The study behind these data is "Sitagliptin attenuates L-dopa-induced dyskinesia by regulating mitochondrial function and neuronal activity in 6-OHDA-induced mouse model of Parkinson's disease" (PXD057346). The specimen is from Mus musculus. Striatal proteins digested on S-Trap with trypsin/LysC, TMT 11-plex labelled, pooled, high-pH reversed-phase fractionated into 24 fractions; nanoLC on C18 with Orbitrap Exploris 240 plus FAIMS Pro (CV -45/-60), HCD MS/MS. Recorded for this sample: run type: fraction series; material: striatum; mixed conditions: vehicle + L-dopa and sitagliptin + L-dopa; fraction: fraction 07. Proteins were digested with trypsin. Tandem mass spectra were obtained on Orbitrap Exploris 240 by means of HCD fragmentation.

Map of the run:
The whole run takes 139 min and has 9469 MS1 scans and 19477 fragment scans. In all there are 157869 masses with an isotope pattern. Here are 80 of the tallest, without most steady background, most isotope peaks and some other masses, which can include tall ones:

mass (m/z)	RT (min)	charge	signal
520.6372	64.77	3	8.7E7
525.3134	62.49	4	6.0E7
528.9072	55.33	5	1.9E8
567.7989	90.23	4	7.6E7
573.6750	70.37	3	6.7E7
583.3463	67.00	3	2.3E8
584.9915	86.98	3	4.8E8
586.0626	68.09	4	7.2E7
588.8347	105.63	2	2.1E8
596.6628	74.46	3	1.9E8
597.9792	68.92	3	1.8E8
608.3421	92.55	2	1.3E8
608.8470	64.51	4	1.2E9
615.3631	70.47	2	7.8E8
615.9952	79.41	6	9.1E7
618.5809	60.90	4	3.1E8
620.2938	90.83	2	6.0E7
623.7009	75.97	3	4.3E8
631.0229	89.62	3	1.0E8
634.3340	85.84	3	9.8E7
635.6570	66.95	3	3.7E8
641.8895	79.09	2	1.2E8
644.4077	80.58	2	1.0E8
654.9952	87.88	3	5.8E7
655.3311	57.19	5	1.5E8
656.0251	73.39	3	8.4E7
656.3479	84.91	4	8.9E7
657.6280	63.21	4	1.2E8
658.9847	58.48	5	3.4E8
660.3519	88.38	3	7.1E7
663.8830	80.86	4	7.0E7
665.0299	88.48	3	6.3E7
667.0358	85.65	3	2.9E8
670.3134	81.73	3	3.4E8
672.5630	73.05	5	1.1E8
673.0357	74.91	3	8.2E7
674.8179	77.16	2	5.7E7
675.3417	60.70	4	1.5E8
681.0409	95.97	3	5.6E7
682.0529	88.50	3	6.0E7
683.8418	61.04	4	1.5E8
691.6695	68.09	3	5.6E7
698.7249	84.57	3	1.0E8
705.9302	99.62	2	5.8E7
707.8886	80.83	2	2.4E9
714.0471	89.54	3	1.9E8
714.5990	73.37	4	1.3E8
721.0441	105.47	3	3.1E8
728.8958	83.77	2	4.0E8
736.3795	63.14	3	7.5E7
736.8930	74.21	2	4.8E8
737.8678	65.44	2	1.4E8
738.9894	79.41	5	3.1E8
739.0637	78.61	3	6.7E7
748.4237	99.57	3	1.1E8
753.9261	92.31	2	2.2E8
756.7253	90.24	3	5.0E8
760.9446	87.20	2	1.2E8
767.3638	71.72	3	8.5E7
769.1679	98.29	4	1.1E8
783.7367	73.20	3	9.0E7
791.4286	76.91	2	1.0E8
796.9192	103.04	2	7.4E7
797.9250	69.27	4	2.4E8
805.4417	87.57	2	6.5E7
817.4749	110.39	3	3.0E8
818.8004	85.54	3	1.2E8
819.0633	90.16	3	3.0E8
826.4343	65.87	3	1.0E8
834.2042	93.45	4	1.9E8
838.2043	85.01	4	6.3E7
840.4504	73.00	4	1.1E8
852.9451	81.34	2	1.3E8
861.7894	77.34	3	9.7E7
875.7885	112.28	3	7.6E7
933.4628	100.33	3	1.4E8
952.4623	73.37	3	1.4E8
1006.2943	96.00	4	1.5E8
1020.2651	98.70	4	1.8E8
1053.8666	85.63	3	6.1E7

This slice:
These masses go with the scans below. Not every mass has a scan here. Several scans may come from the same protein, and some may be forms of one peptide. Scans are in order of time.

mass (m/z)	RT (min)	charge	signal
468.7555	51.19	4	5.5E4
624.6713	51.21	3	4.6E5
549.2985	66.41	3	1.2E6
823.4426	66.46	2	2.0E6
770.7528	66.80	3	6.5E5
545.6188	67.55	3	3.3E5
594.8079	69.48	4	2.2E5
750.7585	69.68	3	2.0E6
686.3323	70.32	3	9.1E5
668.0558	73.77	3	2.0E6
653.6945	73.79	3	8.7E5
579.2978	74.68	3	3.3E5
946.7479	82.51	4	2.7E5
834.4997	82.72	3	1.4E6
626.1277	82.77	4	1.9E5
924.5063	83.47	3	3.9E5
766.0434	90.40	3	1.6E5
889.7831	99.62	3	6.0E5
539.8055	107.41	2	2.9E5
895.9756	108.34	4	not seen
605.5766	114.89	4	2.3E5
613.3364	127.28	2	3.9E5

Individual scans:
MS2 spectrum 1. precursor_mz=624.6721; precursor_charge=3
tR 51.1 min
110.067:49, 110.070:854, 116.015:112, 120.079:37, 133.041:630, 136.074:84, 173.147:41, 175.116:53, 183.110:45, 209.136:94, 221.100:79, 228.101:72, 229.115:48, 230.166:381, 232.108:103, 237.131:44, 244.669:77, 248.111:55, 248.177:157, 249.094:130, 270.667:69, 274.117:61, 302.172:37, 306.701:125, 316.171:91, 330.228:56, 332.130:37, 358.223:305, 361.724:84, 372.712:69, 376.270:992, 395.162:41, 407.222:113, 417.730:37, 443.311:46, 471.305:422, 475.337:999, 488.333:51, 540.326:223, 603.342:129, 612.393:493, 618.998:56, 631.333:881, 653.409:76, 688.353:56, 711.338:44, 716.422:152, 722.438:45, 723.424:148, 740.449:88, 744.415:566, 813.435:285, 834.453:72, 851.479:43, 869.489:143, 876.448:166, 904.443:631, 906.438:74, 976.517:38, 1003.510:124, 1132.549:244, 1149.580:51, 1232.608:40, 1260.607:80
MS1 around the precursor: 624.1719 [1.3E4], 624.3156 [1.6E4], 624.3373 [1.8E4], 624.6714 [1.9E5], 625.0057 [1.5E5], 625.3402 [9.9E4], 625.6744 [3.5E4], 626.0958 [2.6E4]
Fragment annotation:
110.070	immonium H
133.041	immonium C(cam)
209.136	internal HV-CO
229.115	internal VE
230.166	whole tag
237.131	internal HV
274.117	internal LC(+57.02)
306.701	y3^2
330.228	a1
358.223	b1
376.270	y1
395.162	internal EQH
443.311	a2
471.305	b2
475.337	y2
603.342	a3
612.393	y3
618.998	parent-NH3^3
631.333	b3
716.422	a4
722.438	y4-H2O
723.424	y4-NH3
740.449	y4
744.415	b4
851.479	y5-H2O
869.489	y5
876.448	a5
904.443	b5
1003.510	b6
1132.549	b7
1232.608	a8
1260.607	b8
ID: (+229.16)-QLC(+57.02)LC(+57.02)VEQHVK(+229.16)
Reliability: 99%
Protein: Microtubule-actin cross-linking factor 1, isoforms 1/2/3/4 (Macf1, Q9QXZ0)

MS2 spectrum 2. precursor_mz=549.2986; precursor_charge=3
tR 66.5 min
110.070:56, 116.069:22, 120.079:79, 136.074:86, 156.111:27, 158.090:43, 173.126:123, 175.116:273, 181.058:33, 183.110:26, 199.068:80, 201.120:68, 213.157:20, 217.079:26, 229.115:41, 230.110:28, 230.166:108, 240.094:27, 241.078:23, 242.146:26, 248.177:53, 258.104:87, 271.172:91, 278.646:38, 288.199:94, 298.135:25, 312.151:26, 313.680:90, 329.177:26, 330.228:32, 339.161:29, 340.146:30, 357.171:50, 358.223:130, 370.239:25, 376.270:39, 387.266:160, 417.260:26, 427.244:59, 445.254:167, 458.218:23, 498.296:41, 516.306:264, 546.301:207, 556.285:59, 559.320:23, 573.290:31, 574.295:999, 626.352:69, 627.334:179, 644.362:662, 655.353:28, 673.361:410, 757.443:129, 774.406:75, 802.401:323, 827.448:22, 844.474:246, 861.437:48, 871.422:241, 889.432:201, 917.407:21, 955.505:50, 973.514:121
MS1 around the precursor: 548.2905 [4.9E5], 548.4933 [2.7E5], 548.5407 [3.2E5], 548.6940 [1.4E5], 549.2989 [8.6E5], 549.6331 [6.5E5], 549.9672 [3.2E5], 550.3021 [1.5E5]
Fragment annotation:
158.090	y1-NH3
173.126	internal SI-CO
175.116	y1
183.110	internal SI-H2O
199.068	internal SE-H2O
201.120	internal SI
213.157	internal VL
217.079	internal SE
229.115	internal EV
230.110	internal QE-CO
230.166	whole tag
240.094	internal QE-H2O
242.146	internal IQ
258.104	internal QE
271.172	y2-NH3
288.199	y2
313.680	y5-H2O^2
329.177	internal SIQ
330.228	a1
339.161	internal QEV-H2O
357.171	internal QEV
358.223	b1
370.239	y3-NH3
387.266	y3
417.260	a2
427.244	b2-H2O
445.254	b2
458.218	internal ESIQ
498.296	y4-H2O
516.306	y4
546.301	a3
556.285	b3-H2O
574.295	b3
626.352	y5-H2O
627.334	y5-NH3
644.362	y5
655.353	b4-H2O
673.361	b4
757.443	y6
774.406	a5
802.401	b5
827.448	y7-NH3
844.474	y7
861.437	a6
871.422	b6-H2O
889.432	b6
955.505	y8-H2O
973.514	y8
ID: (+229.16)-QSEVESIQEVLR
Reliability: 99%
Protein: Microtubule-actin cross-linking factor 1, isoforms 1/2/3/4 (Macf1, Q9QXZ0)

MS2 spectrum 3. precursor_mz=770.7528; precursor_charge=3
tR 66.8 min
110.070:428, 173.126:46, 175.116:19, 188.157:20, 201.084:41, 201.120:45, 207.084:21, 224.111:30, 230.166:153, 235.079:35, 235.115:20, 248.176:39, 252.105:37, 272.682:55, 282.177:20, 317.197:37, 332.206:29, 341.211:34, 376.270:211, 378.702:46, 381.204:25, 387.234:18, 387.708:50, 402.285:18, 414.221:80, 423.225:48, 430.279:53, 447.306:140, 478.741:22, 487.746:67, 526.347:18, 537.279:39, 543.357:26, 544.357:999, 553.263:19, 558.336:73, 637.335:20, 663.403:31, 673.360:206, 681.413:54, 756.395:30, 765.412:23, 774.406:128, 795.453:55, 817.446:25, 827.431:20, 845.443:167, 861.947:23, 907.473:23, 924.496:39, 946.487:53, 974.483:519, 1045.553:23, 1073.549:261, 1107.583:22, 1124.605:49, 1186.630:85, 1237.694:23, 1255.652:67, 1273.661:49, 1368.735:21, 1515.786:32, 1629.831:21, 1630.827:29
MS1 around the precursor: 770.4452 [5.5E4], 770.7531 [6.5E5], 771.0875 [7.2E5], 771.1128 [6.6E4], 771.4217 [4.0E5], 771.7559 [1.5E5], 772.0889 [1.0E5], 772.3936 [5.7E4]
Fragment annotation:
110.070	immonium H
173.126	internal LS-CO
201.084	internal AE
201.120	internal LS
224.111	internal NH-CO
230.166	whole tag
235.115	internal HP
252.105	internal NH
272.682	y3^2
317.197	b1
341.211	y4^2
376.270	y1
402.285	a2
430.279	b2
447.306	y2
526.347	y3-H2O
544.357	y3
558.336	b3
663.403	y4-H2O
673.360	b4
681.413	y4
756.395	b5-H2O
774.406	b5
795.453	y5
817.446	a6
827.431	b6-H2O
845.443	b6
907.473	y6-NH3
924.496	y6
946.487	a7
974.483	b7
1045.553	a8
1073.549	b8
1107.583	y8-NH3
1124.605	y8
1186.630	b9
1237.694	y9
1255.652	b10-H2O
1273.661	b10
1368.735	b11-H2O
1515.786	b12
1629.831	b13
1630.827	b13+i
ID: (+229.16)-SLQDTAEVLSLENHPAK(+229.16)
Reliability: 99%
Protein: Microtubule-actin cross-linking factor 1, isoforms 1/2/3/4 (Macf1, Q9QXZ0)

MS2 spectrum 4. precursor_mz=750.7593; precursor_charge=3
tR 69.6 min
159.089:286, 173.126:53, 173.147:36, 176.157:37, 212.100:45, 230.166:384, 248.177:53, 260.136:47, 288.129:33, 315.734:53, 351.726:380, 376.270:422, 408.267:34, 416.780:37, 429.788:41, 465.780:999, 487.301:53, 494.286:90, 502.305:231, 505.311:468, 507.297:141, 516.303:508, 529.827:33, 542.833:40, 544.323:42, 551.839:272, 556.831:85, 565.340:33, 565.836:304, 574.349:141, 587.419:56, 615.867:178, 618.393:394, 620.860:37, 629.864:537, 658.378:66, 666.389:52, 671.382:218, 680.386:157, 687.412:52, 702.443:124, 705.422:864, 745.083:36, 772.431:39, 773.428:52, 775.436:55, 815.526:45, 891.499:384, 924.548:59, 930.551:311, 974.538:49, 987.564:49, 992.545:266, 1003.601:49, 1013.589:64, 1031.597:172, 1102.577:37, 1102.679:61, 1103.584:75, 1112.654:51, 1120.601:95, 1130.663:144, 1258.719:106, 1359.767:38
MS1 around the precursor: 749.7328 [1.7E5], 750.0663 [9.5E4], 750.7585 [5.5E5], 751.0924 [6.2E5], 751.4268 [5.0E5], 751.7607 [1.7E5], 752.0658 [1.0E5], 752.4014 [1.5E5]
Fragment annotation:
159.089	immonium W
230.166	whole tag
260.136	internal TW-CO
288.129	internal TW
351.726	b2^2
376.270	y1
408.267	b3^2
465.780	b4^2
487.301	y2-H2O
505.311	y2
507.297	b5-H2O^2
516.303	b5^2
556.831	b6-H2O^2
565.836	b6^2
587.419	b1
618.393	y3
620.860	b7-H2O^2
629.864	b7^2
671.382	b8-H2O^2
680.386	b8^2
687.412	y4-H2O
702.443	b2
705.422	y4
745.083	parent-NH3^3
773.428	b9^2
815.526	b3
891.499	y5
930.551	b4
974.538	y6-H2O
992.545	y6
1003.601	a5
1013.589	b5-H2O
1031.597	b5
1103.584	y7-NH3
1112.654	b6-H2O
1120.601	y7
1130.663	b6
1258.719	b7
1359.767	b8
ID: (+229.16)-K(+229.16)DLDTVQTWSLEK(+229.16)
Reliability: 99%
Protein: Microtubule-actin cross-linking factor 1, isoforms 1/2/3/4 (Macf1, Q9QXZ0)

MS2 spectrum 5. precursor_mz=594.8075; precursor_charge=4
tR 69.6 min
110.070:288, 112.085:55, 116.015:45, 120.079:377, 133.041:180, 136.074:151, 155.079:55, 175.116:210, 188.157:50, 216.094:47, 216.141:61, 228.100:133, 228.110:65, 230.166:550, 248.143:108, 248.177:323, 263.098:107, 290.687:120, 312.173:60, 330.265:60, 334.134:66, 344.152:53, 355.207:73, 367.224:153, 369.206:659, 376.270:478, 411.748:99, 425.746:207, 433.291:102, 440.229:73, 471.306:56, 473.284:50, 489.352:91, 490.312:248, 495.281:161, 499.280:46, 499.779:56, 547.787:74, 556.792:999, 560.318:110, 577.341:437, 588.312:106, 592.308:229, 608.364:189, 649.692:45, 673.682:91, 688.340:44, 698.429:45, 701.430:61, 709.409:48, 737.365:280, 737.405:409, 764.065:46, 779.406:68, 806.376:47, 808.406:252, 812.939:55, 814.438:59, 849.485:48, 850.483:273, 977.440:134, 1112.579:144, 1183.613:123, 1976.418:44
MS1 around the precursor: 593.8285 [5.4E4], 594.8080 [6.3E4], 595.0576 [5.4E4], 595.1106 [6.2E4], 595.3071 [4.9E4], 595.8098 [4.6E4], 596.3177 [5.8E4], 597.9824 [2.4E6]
Fragment annotation:
110.070	immonium H
120.079	immonium F
133.041	immonium C(cam)
216.094	internal SQ
230.166	whole tag
248.143	b2^2
263.098	internal FD
334.134	internal FDA
344.152	internal GSQA
367.224	b1
369.206	b4^2
376.270	y1
425.746	b5^2
473.284	y2-NH3
490.312	y2
495.281	b2
499.280	b6^2
499.779	b6^2+i
547.787	b7-H2O^2
556.792	b7^2
560.318	y3-NH3
577.341	y3
592.308	b8^2
608.364	b3
709.409	a4
737.365	y4
737.405	b4
808.406	y5
850.483	b5
1112.579	b7
1183.613	b8
ID: (+229.16)-HQLEIFDALGSQAC(+57.02)SNK(+229.16)
Reliability: 99%
Protein: Microtubule-actin cross-linking factor 1, isoforms 1/2/3/4 (Macf1, Q9QXZ0)

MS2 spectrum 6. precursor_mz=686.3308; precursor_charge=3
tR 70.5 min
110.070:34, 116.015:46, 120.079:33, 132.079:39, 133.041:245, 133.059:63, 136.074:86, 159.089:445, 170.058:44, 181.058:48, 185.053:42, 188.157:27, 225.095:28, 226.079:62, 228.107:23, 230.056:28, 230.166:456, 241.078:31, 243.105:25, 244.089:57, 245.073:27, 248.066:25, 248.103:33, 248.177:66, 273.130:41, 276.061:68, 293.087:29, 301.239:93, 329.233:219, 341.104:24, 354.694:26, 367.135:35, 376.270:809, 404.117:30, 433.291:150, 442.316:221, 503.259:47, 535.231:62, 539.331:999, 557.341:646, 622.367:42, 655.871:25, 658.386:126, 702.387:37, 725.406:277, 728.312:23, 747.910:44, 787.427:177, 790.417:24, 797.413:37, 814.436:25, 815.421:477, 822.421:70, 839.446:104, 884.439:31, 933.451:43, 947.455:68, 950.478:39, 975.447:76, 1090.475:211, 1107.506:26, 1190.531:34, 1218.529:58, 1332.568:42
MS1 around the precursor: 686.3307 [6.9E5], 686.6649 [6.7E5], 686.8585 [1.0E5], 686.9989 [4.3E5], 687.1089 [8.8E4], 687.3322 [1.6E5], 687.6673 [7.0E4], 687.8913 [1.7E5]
Fragment annotation:
133.041	immonium C(cam)
136.074	immonium Y
159.089	immonium W
230.166	whole tag
243.105	internal QN
244.089	internal DQ
245.073	internal N(+0.98)E
248.066	internal C(+57.02)D-CO
276.061	internal C(+57.02)D
301.239	a1
329.233	b1
354.694	y3-NH3^2
376.270	y1
404.117	internal C(+57.02)DQ
442.316	b2
539.331	y2
557.341	b3
725.406	y3
787.427	a5
797.413	b5-H2O
815.421	b5
822.421	y4-NH3
839.446	y4
947.455	a6
950.478	y5-NH3
975.447	b6
1090.475	b7
1190.531	a8
1218.529	b8
1332.568	b9
ID: (+229.16)-VLN(+0.98)EEC(+57.02)DQNWYK(+229.16)
Reliability: 99%
Protein: Growth factor receptor-bound protein 2 (Grb2, Q60631)

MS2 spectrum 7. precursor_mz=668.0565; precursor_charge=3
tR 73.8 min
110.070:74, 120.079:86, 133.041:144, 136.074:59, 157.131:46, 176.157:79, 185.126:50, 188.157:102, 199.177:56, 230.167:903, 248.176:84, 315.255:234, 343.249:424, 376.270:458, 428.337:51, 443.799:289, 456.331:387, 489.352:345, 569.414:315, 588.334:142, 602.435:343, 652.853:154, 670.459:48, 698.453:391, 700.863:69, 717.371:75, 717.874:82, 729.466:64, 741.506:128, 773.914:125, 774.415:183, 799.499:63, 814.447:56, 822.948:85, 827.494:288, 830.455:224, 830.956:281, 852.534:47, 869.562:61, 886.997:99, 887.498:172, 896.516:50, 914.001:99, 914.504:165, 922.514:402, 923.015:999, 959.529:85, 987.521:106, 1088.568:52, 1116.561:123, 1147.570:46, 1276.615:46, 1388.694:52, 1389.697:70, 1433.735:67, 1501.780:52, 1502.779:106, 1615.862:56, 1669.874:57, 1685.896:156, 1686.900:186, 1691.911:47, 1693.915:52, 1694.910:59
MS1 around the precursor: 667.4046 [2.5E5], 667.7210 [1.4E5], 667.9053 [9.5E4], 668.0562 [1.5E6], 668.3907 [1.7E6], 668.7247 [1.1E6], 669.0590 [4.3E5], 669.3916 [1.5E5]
Fragment annotation:
133.041	immonium C(cam)
230.167	whole tag
315.255	a1
343.249	b1
376.270	y1
428.337	a2
443.799	y5^2
456.331	b2
489.352	y2
569.414	b3
588.334	y7^2
602.435	y3
652.853	y8^2
670.459	a4
698.453	b4
700.863	b9^2
717.371	y9^2
717.874	y9^2+i
741.506	y4-NH3
773.914	y10^2
774.415	y10^2+i
799.499	a5
827.494	b5
830.455	y11^2
830.956	y11^2+i
869.562	y5-NH3
959.529	a6
987.521	b6
1088.568	a7
1116.561	b7
1433.735	y9
ID: (+229.16)-LLLEEC(+57.02)EQRLLK(+229.16)
Reliability: 99%
Protein: Microtubule-actin cross-linking factor 1, isoforms 1/2/3/4 (Macf1, Q9QXZ0)

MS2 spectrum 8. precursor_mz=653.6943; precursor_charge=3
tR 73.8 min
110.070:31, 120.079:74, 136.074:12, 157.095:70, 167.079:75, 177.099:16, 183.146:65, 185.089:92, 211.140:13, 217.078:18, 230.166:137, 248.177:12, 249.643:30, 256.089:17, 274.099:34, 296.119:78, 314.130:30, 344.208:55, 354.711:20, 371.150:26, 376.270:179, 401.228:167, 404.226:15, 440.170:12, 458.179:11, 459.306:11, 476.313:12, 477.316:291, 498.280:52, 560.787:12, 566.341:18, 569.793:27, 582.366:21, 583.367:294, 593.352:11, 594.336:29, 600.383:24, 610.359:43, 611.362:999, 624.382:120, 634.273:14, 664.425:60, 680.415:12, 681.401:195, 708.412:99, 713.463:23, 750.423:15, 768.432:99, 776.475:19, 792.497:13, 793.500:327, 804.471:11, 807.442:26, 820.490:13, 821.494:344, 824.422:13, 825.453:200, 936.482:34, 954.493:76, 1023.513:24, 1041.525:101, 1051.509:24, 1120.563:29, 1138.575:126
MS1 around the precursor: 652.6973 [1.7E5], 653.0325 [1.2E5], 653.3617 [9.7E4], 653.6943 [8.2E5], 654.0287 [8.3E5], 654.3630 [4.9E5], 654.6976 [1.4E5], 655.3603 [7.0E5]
Fragment annotation:
120.079	immonium F
157.095	internal PS-CO
167.079	internal PS-H2O
183.146	internal PL-CO
185.089	internal PS
211.140	internal PL
217.078	internal SE
230.166	whole tag
256.089	internal SEG-H2O
274.099	internal SEG
296.119	internal PSE-H2O
314.130	internal PSE
344.208	b1
371.150	internal PSEG
376.270	y1
401.228	b2
404.226	y6-H2O^2
458.179	internal PSEGS
459.306	y2-H2O
477.316	y2
498.280	b3
560.787	y9-H2O^2
569.793	y9^2
583.367	a4
593.352	b4-H2O
594.336	b4-NH3
611.362	b4
624.382	y3
680.415	a5
681.401	y4
708.412	b5
750.423	y5-H2O
768.432	y5
793.500	a6
804.471	b6-NH3
807.442	y6-H2O
821.494	b6
825.453	y6
936.482	y7-H2O
954.493	y7
1023.513	y8-H2O
1041.525	y8
1120.563	y9-H2O
1138.575	y9
ID: (+229.16)-NGPLPIPSEGSGFTK(+229.16)
Reliability: 99%
Protein: Proteasome adapter and scaffold protein ECM29 (Ecpas, Q6PDI5)

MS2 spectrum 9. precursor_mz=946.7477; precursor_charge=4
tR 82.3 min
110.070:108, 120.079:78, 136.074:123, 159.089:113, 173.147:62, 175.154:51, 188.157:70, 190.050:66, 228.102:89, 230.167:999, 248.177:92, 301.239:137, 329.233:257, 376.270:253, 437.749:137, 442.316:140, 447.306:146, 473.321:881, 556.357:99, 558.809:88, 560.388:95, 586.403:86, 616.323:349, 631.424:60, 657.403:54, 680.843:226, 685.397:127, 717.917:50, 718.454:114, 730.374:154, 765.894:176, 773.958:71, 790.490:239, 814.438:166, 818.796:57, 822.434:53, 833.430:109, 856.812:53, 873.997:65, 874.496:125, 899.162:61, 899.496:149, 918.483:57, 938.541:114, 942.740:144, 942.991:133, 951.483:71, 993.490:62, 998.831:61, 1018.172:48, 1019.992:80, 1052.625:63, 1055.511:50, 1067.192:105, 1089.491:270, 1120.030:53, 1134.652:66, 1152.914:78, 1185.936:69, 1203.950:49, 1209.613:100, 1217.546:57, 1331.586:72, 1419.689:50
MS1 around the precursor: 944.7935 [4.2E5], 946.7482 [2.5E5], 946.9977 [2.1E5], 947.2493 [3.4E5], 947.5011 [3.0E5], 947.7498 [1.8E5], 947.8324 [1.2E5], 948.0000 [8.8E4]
Compared with scan 6, this peptide measures about 1726.99 Da heavier. Recurring here: scan 6's b1, b2 and y1.
Fragment annotation:
120.079	immonium F
136.074	immonium Y
159.089	immonium W
230.167	whole tag
301.239	a1
329.233	b1
376.270	y1
442.316	b2
473.321	y2
556.357	b3
586.403	y3
657.403	a4
685.397	b4
773.958	y10^2
790.490	y5
814.438	b5
873.997	y12^2
874.496	y12^2+i
899.162	y17^3
899.496	y17^3+i
998.831	b19^3
1052.625	y13^2
1089.491	b7
1217.546	b8
1331.586	b9
ID: (+229.16)-VLNEEC(+57.02)DQNWYK(+229.16)AELNGK(+229.16)DGFIPK(+229.16)
Reliability: 99%
Protein: Growth factor receptor-bound protein 2 (Grb2, Q60631)

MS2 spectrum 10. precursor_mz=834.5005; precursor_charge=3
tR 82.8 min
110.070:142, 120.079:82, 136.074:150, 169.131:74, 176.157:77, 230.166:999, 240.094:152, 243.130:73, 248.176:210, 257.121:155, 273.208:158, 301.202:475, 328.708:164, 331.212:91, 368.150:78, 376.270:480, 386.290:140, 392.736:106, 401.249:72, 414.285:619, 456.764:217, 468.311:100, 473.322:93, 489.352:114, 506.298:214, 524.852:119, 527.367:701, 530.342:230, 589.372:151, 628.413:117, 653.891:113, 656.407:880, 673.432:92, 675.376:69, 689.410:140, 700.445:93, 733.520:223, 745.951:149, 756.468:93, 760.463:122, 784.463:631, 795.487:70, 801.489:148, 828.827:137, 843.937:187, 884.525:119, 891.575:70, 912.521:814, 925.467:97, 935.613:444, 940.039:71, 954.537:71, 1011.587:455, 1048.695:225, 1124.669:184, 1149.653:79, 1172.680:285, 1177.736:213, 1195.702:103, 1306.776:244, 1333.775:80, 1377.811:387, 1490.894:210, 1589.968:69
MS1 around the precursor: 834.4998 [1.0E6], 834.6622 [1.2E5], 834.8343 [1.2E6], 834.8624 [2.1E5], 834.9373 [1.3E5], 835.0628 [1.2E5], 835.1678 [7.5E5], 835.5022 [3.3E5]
Fragment annotation:
230.166	whole tag
243.130	internal LE
257.121	internal QQ
273.208	a1
301.202	b1
376.270	y1
386.290	a2
414.285	b2
468.311	y4^2
524.852	y5^2
527.367	b3
589.372	y6^2
628.413	a4
653.891	y7^2
656.407	b4
673.432	internal LTTK(+229.16)
689.410	y8^2
733.520	y2
745.951	y9^2
756.468	a5
784.463	b5
795.487	y10^2
828.827	parent-NH3^3
884.525	a6
912.521	b6
935.613	y4
1011.587	b7
1048.695	y5
1124.669	b8
1177.736	y6
1195.702	b9
1306.776	y7
1377.811	y8
1490.894	y9
1589.968	y10
ID: (+229.16)-AILEQQVLAEELTTK(+229.16)K(+229.16)
Reliability: 99%
Protein: Microtubule-actin cross-linking factor 1, isoforms 1/2/3/4 (Macf1, Q9QXZ0)

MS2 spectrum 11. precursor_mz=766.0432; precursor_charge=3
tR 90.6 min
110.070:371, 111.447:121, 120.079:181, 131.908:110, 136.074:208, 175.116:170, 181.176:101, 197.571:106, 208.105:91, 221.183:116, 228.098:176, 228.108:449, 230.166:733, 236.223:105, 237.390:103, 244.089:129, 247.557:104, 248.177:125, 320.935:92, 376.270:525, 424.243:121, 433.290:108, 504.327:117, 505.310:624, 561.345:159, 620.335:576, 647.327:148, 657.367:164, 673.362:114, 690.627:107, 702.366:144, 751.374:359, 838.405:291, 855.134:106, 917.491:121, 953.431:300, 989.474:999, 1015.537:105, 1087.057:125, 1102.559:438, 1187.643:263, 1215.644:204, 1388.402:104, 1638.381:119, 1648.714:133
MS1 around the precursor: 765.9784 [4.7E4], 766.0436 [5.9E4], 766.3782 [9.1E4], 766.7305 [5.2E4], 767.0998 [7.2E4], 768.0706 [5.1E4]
Fragment annotation:
230.166	whole tag
244.089	internal QD
376.270	y1
505.310	y2
620.335	y3
751.374	y4
838.405	y5
953.431	y6
989.474	b9
1102.559	b10
1187.643	a11
1215.644	b11
ID: STSLSRLEDLLQDSMDEK(+229.16)
Reliability: 99%
Protein: Microtubule-actin cross-linking factor 1, isoforms 1/2/3/4 (Macf1, Q9QXZ0)

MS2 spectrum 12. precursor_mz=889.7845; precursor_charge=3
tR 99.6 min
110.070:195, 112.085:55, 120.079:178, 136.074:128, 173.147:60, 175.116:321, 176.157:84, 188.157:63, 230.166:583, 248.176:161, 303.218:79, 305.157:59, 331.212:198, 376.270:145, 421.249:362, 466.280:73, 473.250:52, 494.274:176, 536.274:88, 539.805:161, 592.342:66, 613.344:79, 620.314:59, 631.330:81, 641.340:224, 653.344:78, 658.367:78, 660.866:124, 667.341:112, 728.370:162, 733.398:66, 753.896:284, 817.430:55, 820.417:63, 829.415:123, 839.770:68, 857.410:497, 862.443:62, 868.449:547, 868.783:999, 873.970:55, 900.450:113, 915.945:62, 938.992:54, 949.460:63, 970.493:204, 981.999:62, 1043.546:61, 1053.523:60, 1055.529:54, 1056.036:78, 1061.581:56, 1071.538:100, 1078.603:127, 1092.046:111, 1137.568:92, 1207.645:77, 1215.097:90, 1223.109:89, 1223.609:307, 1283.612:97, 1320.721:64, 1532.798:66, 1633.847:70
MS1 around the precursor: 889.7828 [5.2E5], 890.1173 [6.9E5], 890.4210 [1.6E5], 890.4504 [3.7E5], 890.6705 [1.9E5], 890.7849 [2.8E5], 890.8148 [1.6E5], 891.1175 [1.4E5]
Fragment annotation:
112.085	immonium R-NH3
120.079	immonium F
136.074	immonium Y
175.116	y1
230.166	whole tag
303.218	a1
305.157	y2-NH3
331.212	b1
421.249	y3
466.280	a2
494.274	b2
536.274	y4
539.805	y7^2
613.344	a3
641.340	b3
658.367	internal GK(+229.16)QD
660.866	y9^2
728.370	b4
829.415	a5
857.410	b5
868.449	parent-CH4SO^3
868.783	parent-CH4SO^3+i
970.493	b6
1043.546	a7
1053.523	b7-H2O
1061.581	y7-NH3
1071.538	b7
1078.603	y7
1207.645	y8
1283.612	b9-CH4SO
1320.721	y9
1532.798	y11-CH4SO
1633.847	y12-CH4SO
ID: (+229.16)-TYFSELTM(+15.99)ELEGK(+229.16)QDVFR
Reliability: 99%
Protein: Microtubule-actin cross-linking factor 1, isoforms 1/2/3/4 (Macf1, Q9QXZ0)

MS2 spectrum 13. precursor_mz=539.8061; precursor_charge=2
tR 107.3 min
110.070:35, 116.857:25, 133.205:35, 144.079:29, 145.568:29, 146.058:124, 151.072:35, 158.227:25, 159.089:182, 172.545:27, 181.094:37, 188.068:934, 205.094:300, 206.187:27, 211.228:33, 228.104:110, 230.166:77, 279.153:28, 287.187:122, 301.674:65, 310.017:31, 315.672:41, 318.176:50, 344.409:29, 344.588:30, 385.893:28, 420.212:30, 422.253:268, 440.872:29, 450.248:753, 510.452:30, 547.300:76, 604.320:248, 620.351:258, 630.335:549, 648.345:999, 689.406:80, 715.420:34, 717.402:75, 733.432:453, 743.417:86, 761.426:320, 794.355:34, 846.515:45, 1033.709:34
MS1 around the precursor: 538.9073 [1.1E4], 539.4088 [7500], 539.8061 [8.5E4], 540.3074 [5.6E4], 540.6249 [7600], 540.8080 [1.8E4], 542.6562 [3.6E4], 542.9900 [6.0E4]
Fragment annotation:
159.089	immonium W
205.094	y1
230.166	whole tag
287.187	b1
318.176	y2
422.253	a2
450.248	b2
547.300	b3
620.351	a4
630.335	b4-H2O
648.345	b4
733.432	a5
743.417	b5-H2O
761.426	b5
ID: (+229.16)-GYPTLLW
Reliability: 99%
Protein: Thioredoxin domain-containing protein 5 (Txndc5, Q91W90)

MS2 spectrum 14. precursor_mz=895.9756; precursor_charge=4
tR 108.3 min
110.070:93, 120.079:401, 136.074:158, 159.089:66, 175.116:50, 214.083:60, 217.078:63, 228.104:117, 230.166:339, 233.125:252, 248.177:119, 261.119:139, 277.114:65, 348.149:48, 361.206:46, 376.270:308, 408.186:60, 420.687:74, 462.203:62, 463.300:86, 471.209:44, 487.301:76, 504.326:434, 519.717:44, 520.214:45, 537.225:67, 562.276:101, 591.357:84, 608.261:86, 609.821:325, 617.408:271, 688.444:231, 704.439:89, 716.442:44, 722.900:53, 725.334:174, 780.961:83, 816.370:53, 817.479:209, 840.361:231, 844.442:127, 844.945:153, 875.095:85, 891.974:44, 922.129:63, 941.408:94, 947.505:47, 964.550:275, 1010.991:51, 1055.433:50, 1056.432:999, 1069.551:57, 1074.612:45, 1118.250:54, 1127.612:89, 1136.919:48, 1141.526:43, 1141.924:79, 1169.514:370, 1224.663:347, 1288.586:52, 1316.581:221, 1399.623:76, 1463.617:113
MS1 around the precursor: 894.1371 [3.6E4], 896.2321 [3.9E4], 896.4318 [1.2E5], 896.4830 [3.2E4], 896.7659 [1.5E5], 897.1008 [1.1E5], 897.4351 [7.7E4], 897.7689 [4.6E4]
Fragment annotation:
230.166	whole tag
376.270	y1
463.300	y2
591.357	y3
609.821	b9^2
704.439	y4
716.442	y8^2
722.900	b11^2
780.961	y9^2
844.442	b13^2
844.945	b13^2+i
922.129	b20^3
947.505	y12^2
1010.991	b16^2
1074.612	y7
ID: (+229.16)-STSLSRLEDLLQDSMDEK(+229.16)EQLIQSK(+229.16)
Reliability: 90%
Protein: Microtubule-actin cross-linking factor 1, isoforms 1/2/3/4 (Macf1, Q9QXZ0)
Likely also present: (+229.16)-MSNYDTDLFM(+15.99)PYFEAIQK(+229.16) (3+, m/z 896.43): y2 504.326, b3 562.276, y3 617.408, y4 688.444, b4 725.334, b5 840.361, b6 941.408, y6 964.550, b7 1056.432, y7 1127.612, b8 1169.514, y8 1224.663, b9 1316.581, b10 1463.617

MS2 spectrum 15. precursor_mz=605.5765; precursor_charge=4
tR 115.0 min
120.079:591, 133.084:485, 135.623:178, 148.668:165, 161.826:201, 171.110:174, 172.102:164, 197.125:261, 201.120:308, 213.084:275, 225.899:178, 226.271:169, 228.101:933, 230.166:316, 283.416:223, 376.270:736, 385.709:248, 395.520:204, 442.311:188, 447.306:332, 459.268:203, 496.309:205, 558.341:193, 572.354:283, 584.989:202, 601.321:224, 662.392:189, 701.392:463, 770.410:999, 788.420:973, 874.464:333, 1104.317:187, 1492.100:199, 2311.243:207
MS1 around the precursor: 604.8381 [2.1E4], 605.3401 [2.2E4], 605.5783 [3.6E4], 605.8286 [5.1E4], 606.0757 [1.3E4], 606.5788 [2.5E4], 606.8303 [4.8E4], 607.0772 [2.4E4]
Fragment annotation:
201.120	internal SL
213.084	internal PD
230.166	whole tag
376.270	y1
447.306	y2
459.268	b3
558.341	y3-NH3
572.354	b4
601.321	parent-NH3^4
662.392	y4
701.392	b5
770.410	b6-H2O
788.420	b6
874.464	y6
ID: (+229.16)-GTALESLIMDITAPDSQAK(+229.16)
Reliability: 90%
Protein: Microtubule-actin cross-linking factor 1, isoforms 1/2/3/4 (Macf1, Q9QXZ0)

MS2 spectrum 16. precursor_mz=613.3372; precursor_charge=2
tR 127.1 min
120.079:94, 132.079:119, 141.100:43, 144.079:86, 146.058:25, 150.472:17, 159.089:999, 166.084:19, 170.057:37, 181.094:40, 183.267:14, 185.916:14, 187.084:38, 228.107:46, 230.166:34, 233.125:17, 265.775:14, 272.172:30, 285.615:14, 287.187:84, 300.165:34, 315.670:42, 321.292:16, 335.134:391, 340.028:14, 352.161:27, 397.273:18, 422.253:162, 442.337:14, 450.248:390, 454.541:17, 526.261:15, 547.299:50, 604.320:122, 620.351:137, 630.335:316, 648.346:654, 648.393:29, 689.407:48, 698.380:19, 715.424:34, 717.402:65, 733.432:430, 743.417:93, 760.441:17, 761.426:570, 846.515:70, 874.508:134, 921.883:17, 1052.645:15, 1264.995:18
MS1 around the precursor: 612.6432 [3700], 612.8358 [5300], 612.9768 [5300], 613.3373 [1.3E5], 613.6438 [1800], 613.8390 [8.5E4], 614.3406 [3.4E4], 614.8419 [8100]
Compared with scan 13, this peptide measures about 147.06 Da heavier. Recurring here: scan 13's b1, b2, b3, b4 and b5. Shifted by that mass: that scan's y1 to 352.161 (y2 here).
Fragment annotation:
120.079	immonium F
159.089	immonium W
166.084	y1
230.166	whole tag
272.172	internal LW-CO
287.187	b1
300.165	internal LW
352.161	y2
422.253	a2
450.248	b2
547.299	b3
620.351	a4
630.335	b4-H2O
648.346	b4
733.432	a5
743.417	b5-H2O
761.426	b5
846.515	a6
874.508	b6
ID: (+229.16)-GYPTLLWF
Reliability: 99%
Protein: Thioredoxin domain-containing protein 5 (Txndc5, Q91W90)

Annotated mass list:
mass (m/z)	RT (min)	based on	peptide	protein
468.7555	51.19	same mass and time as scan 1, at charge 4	(+229.16)-QLC(+57.02)LC(+57.02)VEQHVK(+229.16)	Macf1
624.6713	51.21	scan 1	(+229.16)-QLC(+57.02)LC(+57.02)VEQHVK(+229.16)	Macf1
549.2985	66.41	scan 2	(+229.16)-QSEVESIQEVLR	Macf1
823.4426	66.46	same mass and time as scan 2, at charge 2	(+229.16)-QSEVESIQEVLR	Macf1
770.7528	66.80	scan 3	(+229.16)-SLQDTAEVLSLENHPAK(+229.16)	Macf1
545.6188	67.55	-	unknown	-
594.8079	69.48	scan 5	(+229.16)-HQLEIFDALGSQAC(+57.02)SNK(+229.16)	Macf1
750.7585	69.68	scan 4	(+229.16)-K(+229.16)DLDTVQTWSLEK(+229.16)	Macf1
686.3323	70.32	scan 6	(+229.16)-VLN(+0.98)EEC(+57.02)DQNWYK(+229.16)	Grb2
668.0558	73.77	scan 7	(+229.16)-LLLEEC(+57.02)EQRLLK(+229.16)	Macf1
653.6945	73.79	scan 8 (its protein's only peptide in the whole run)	(+229.16)-NGPLPIPSEGSGFTK(+229.16)	Ecpas (rests on one peptide)
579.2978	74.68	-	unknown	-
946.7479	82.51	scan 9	(+229.16)-VLNEEC(+57.02)DQNWYK(+229.16)AELNGK(+229.16)DGFIPK(+229.16)	Grb2
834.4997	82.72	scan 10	(+229.16)-AILEQQVLAEELTTK(+229.16)K(+229.16)	Macf1
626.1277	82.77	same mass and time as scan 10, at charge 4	(+229.16)-AILEQQVLAEELTTK(+229.16)K(+229.16)	Macf1
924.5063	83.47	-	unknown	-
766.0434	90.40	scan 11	STSLSRLEDLLQDSMDEK(+229.16)	Macf1
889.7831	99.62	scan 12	(+229.16)-TYFSELTM(+15.99)ELEGK(+229.16)QDVFR	Macf1
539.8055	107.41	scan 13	(+229.16)-GYPTLLW	Txndc5
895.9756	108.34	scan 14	(+229.16)-STSLSRLEDLLQDSMDEK(+229.16)EQLIQSK(+229.16)	Macf1
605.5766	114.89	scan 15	(+229.16)-GTALESLIMDITAPDSQAK(+229.16)	Macf1
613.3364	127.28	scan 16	(+229.16)-GYPTLLWF	Txndc5

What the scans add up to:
- Scans 1, 2, 3, 4, 5, 7, 10, 11, 12, 14 and 15: 11 peptides of Microtubule-actin cross-linking factor 1, isoforms 1/2/3/4 (Macf1, Q9QXZ0). These scans cover residues 720-754, 773-783, 818-842, 965-977, 1058-1069, 1267-1278, 1463-1478, 4352-4370 and 4995-5011 of its 7354 residues.
- Scans 6 and 9: 2 peptides of Growth factor receptor-bound protein 2 (Grb2, Q60631). These scans cover residues 27-50 of its 217 residues.
- Scans 13 and 16: 2 peptides of Thioredoxin domain-containing protein 5 (Txndc5, Q91W90). These scans cover residues 247-254 of its 417 residues.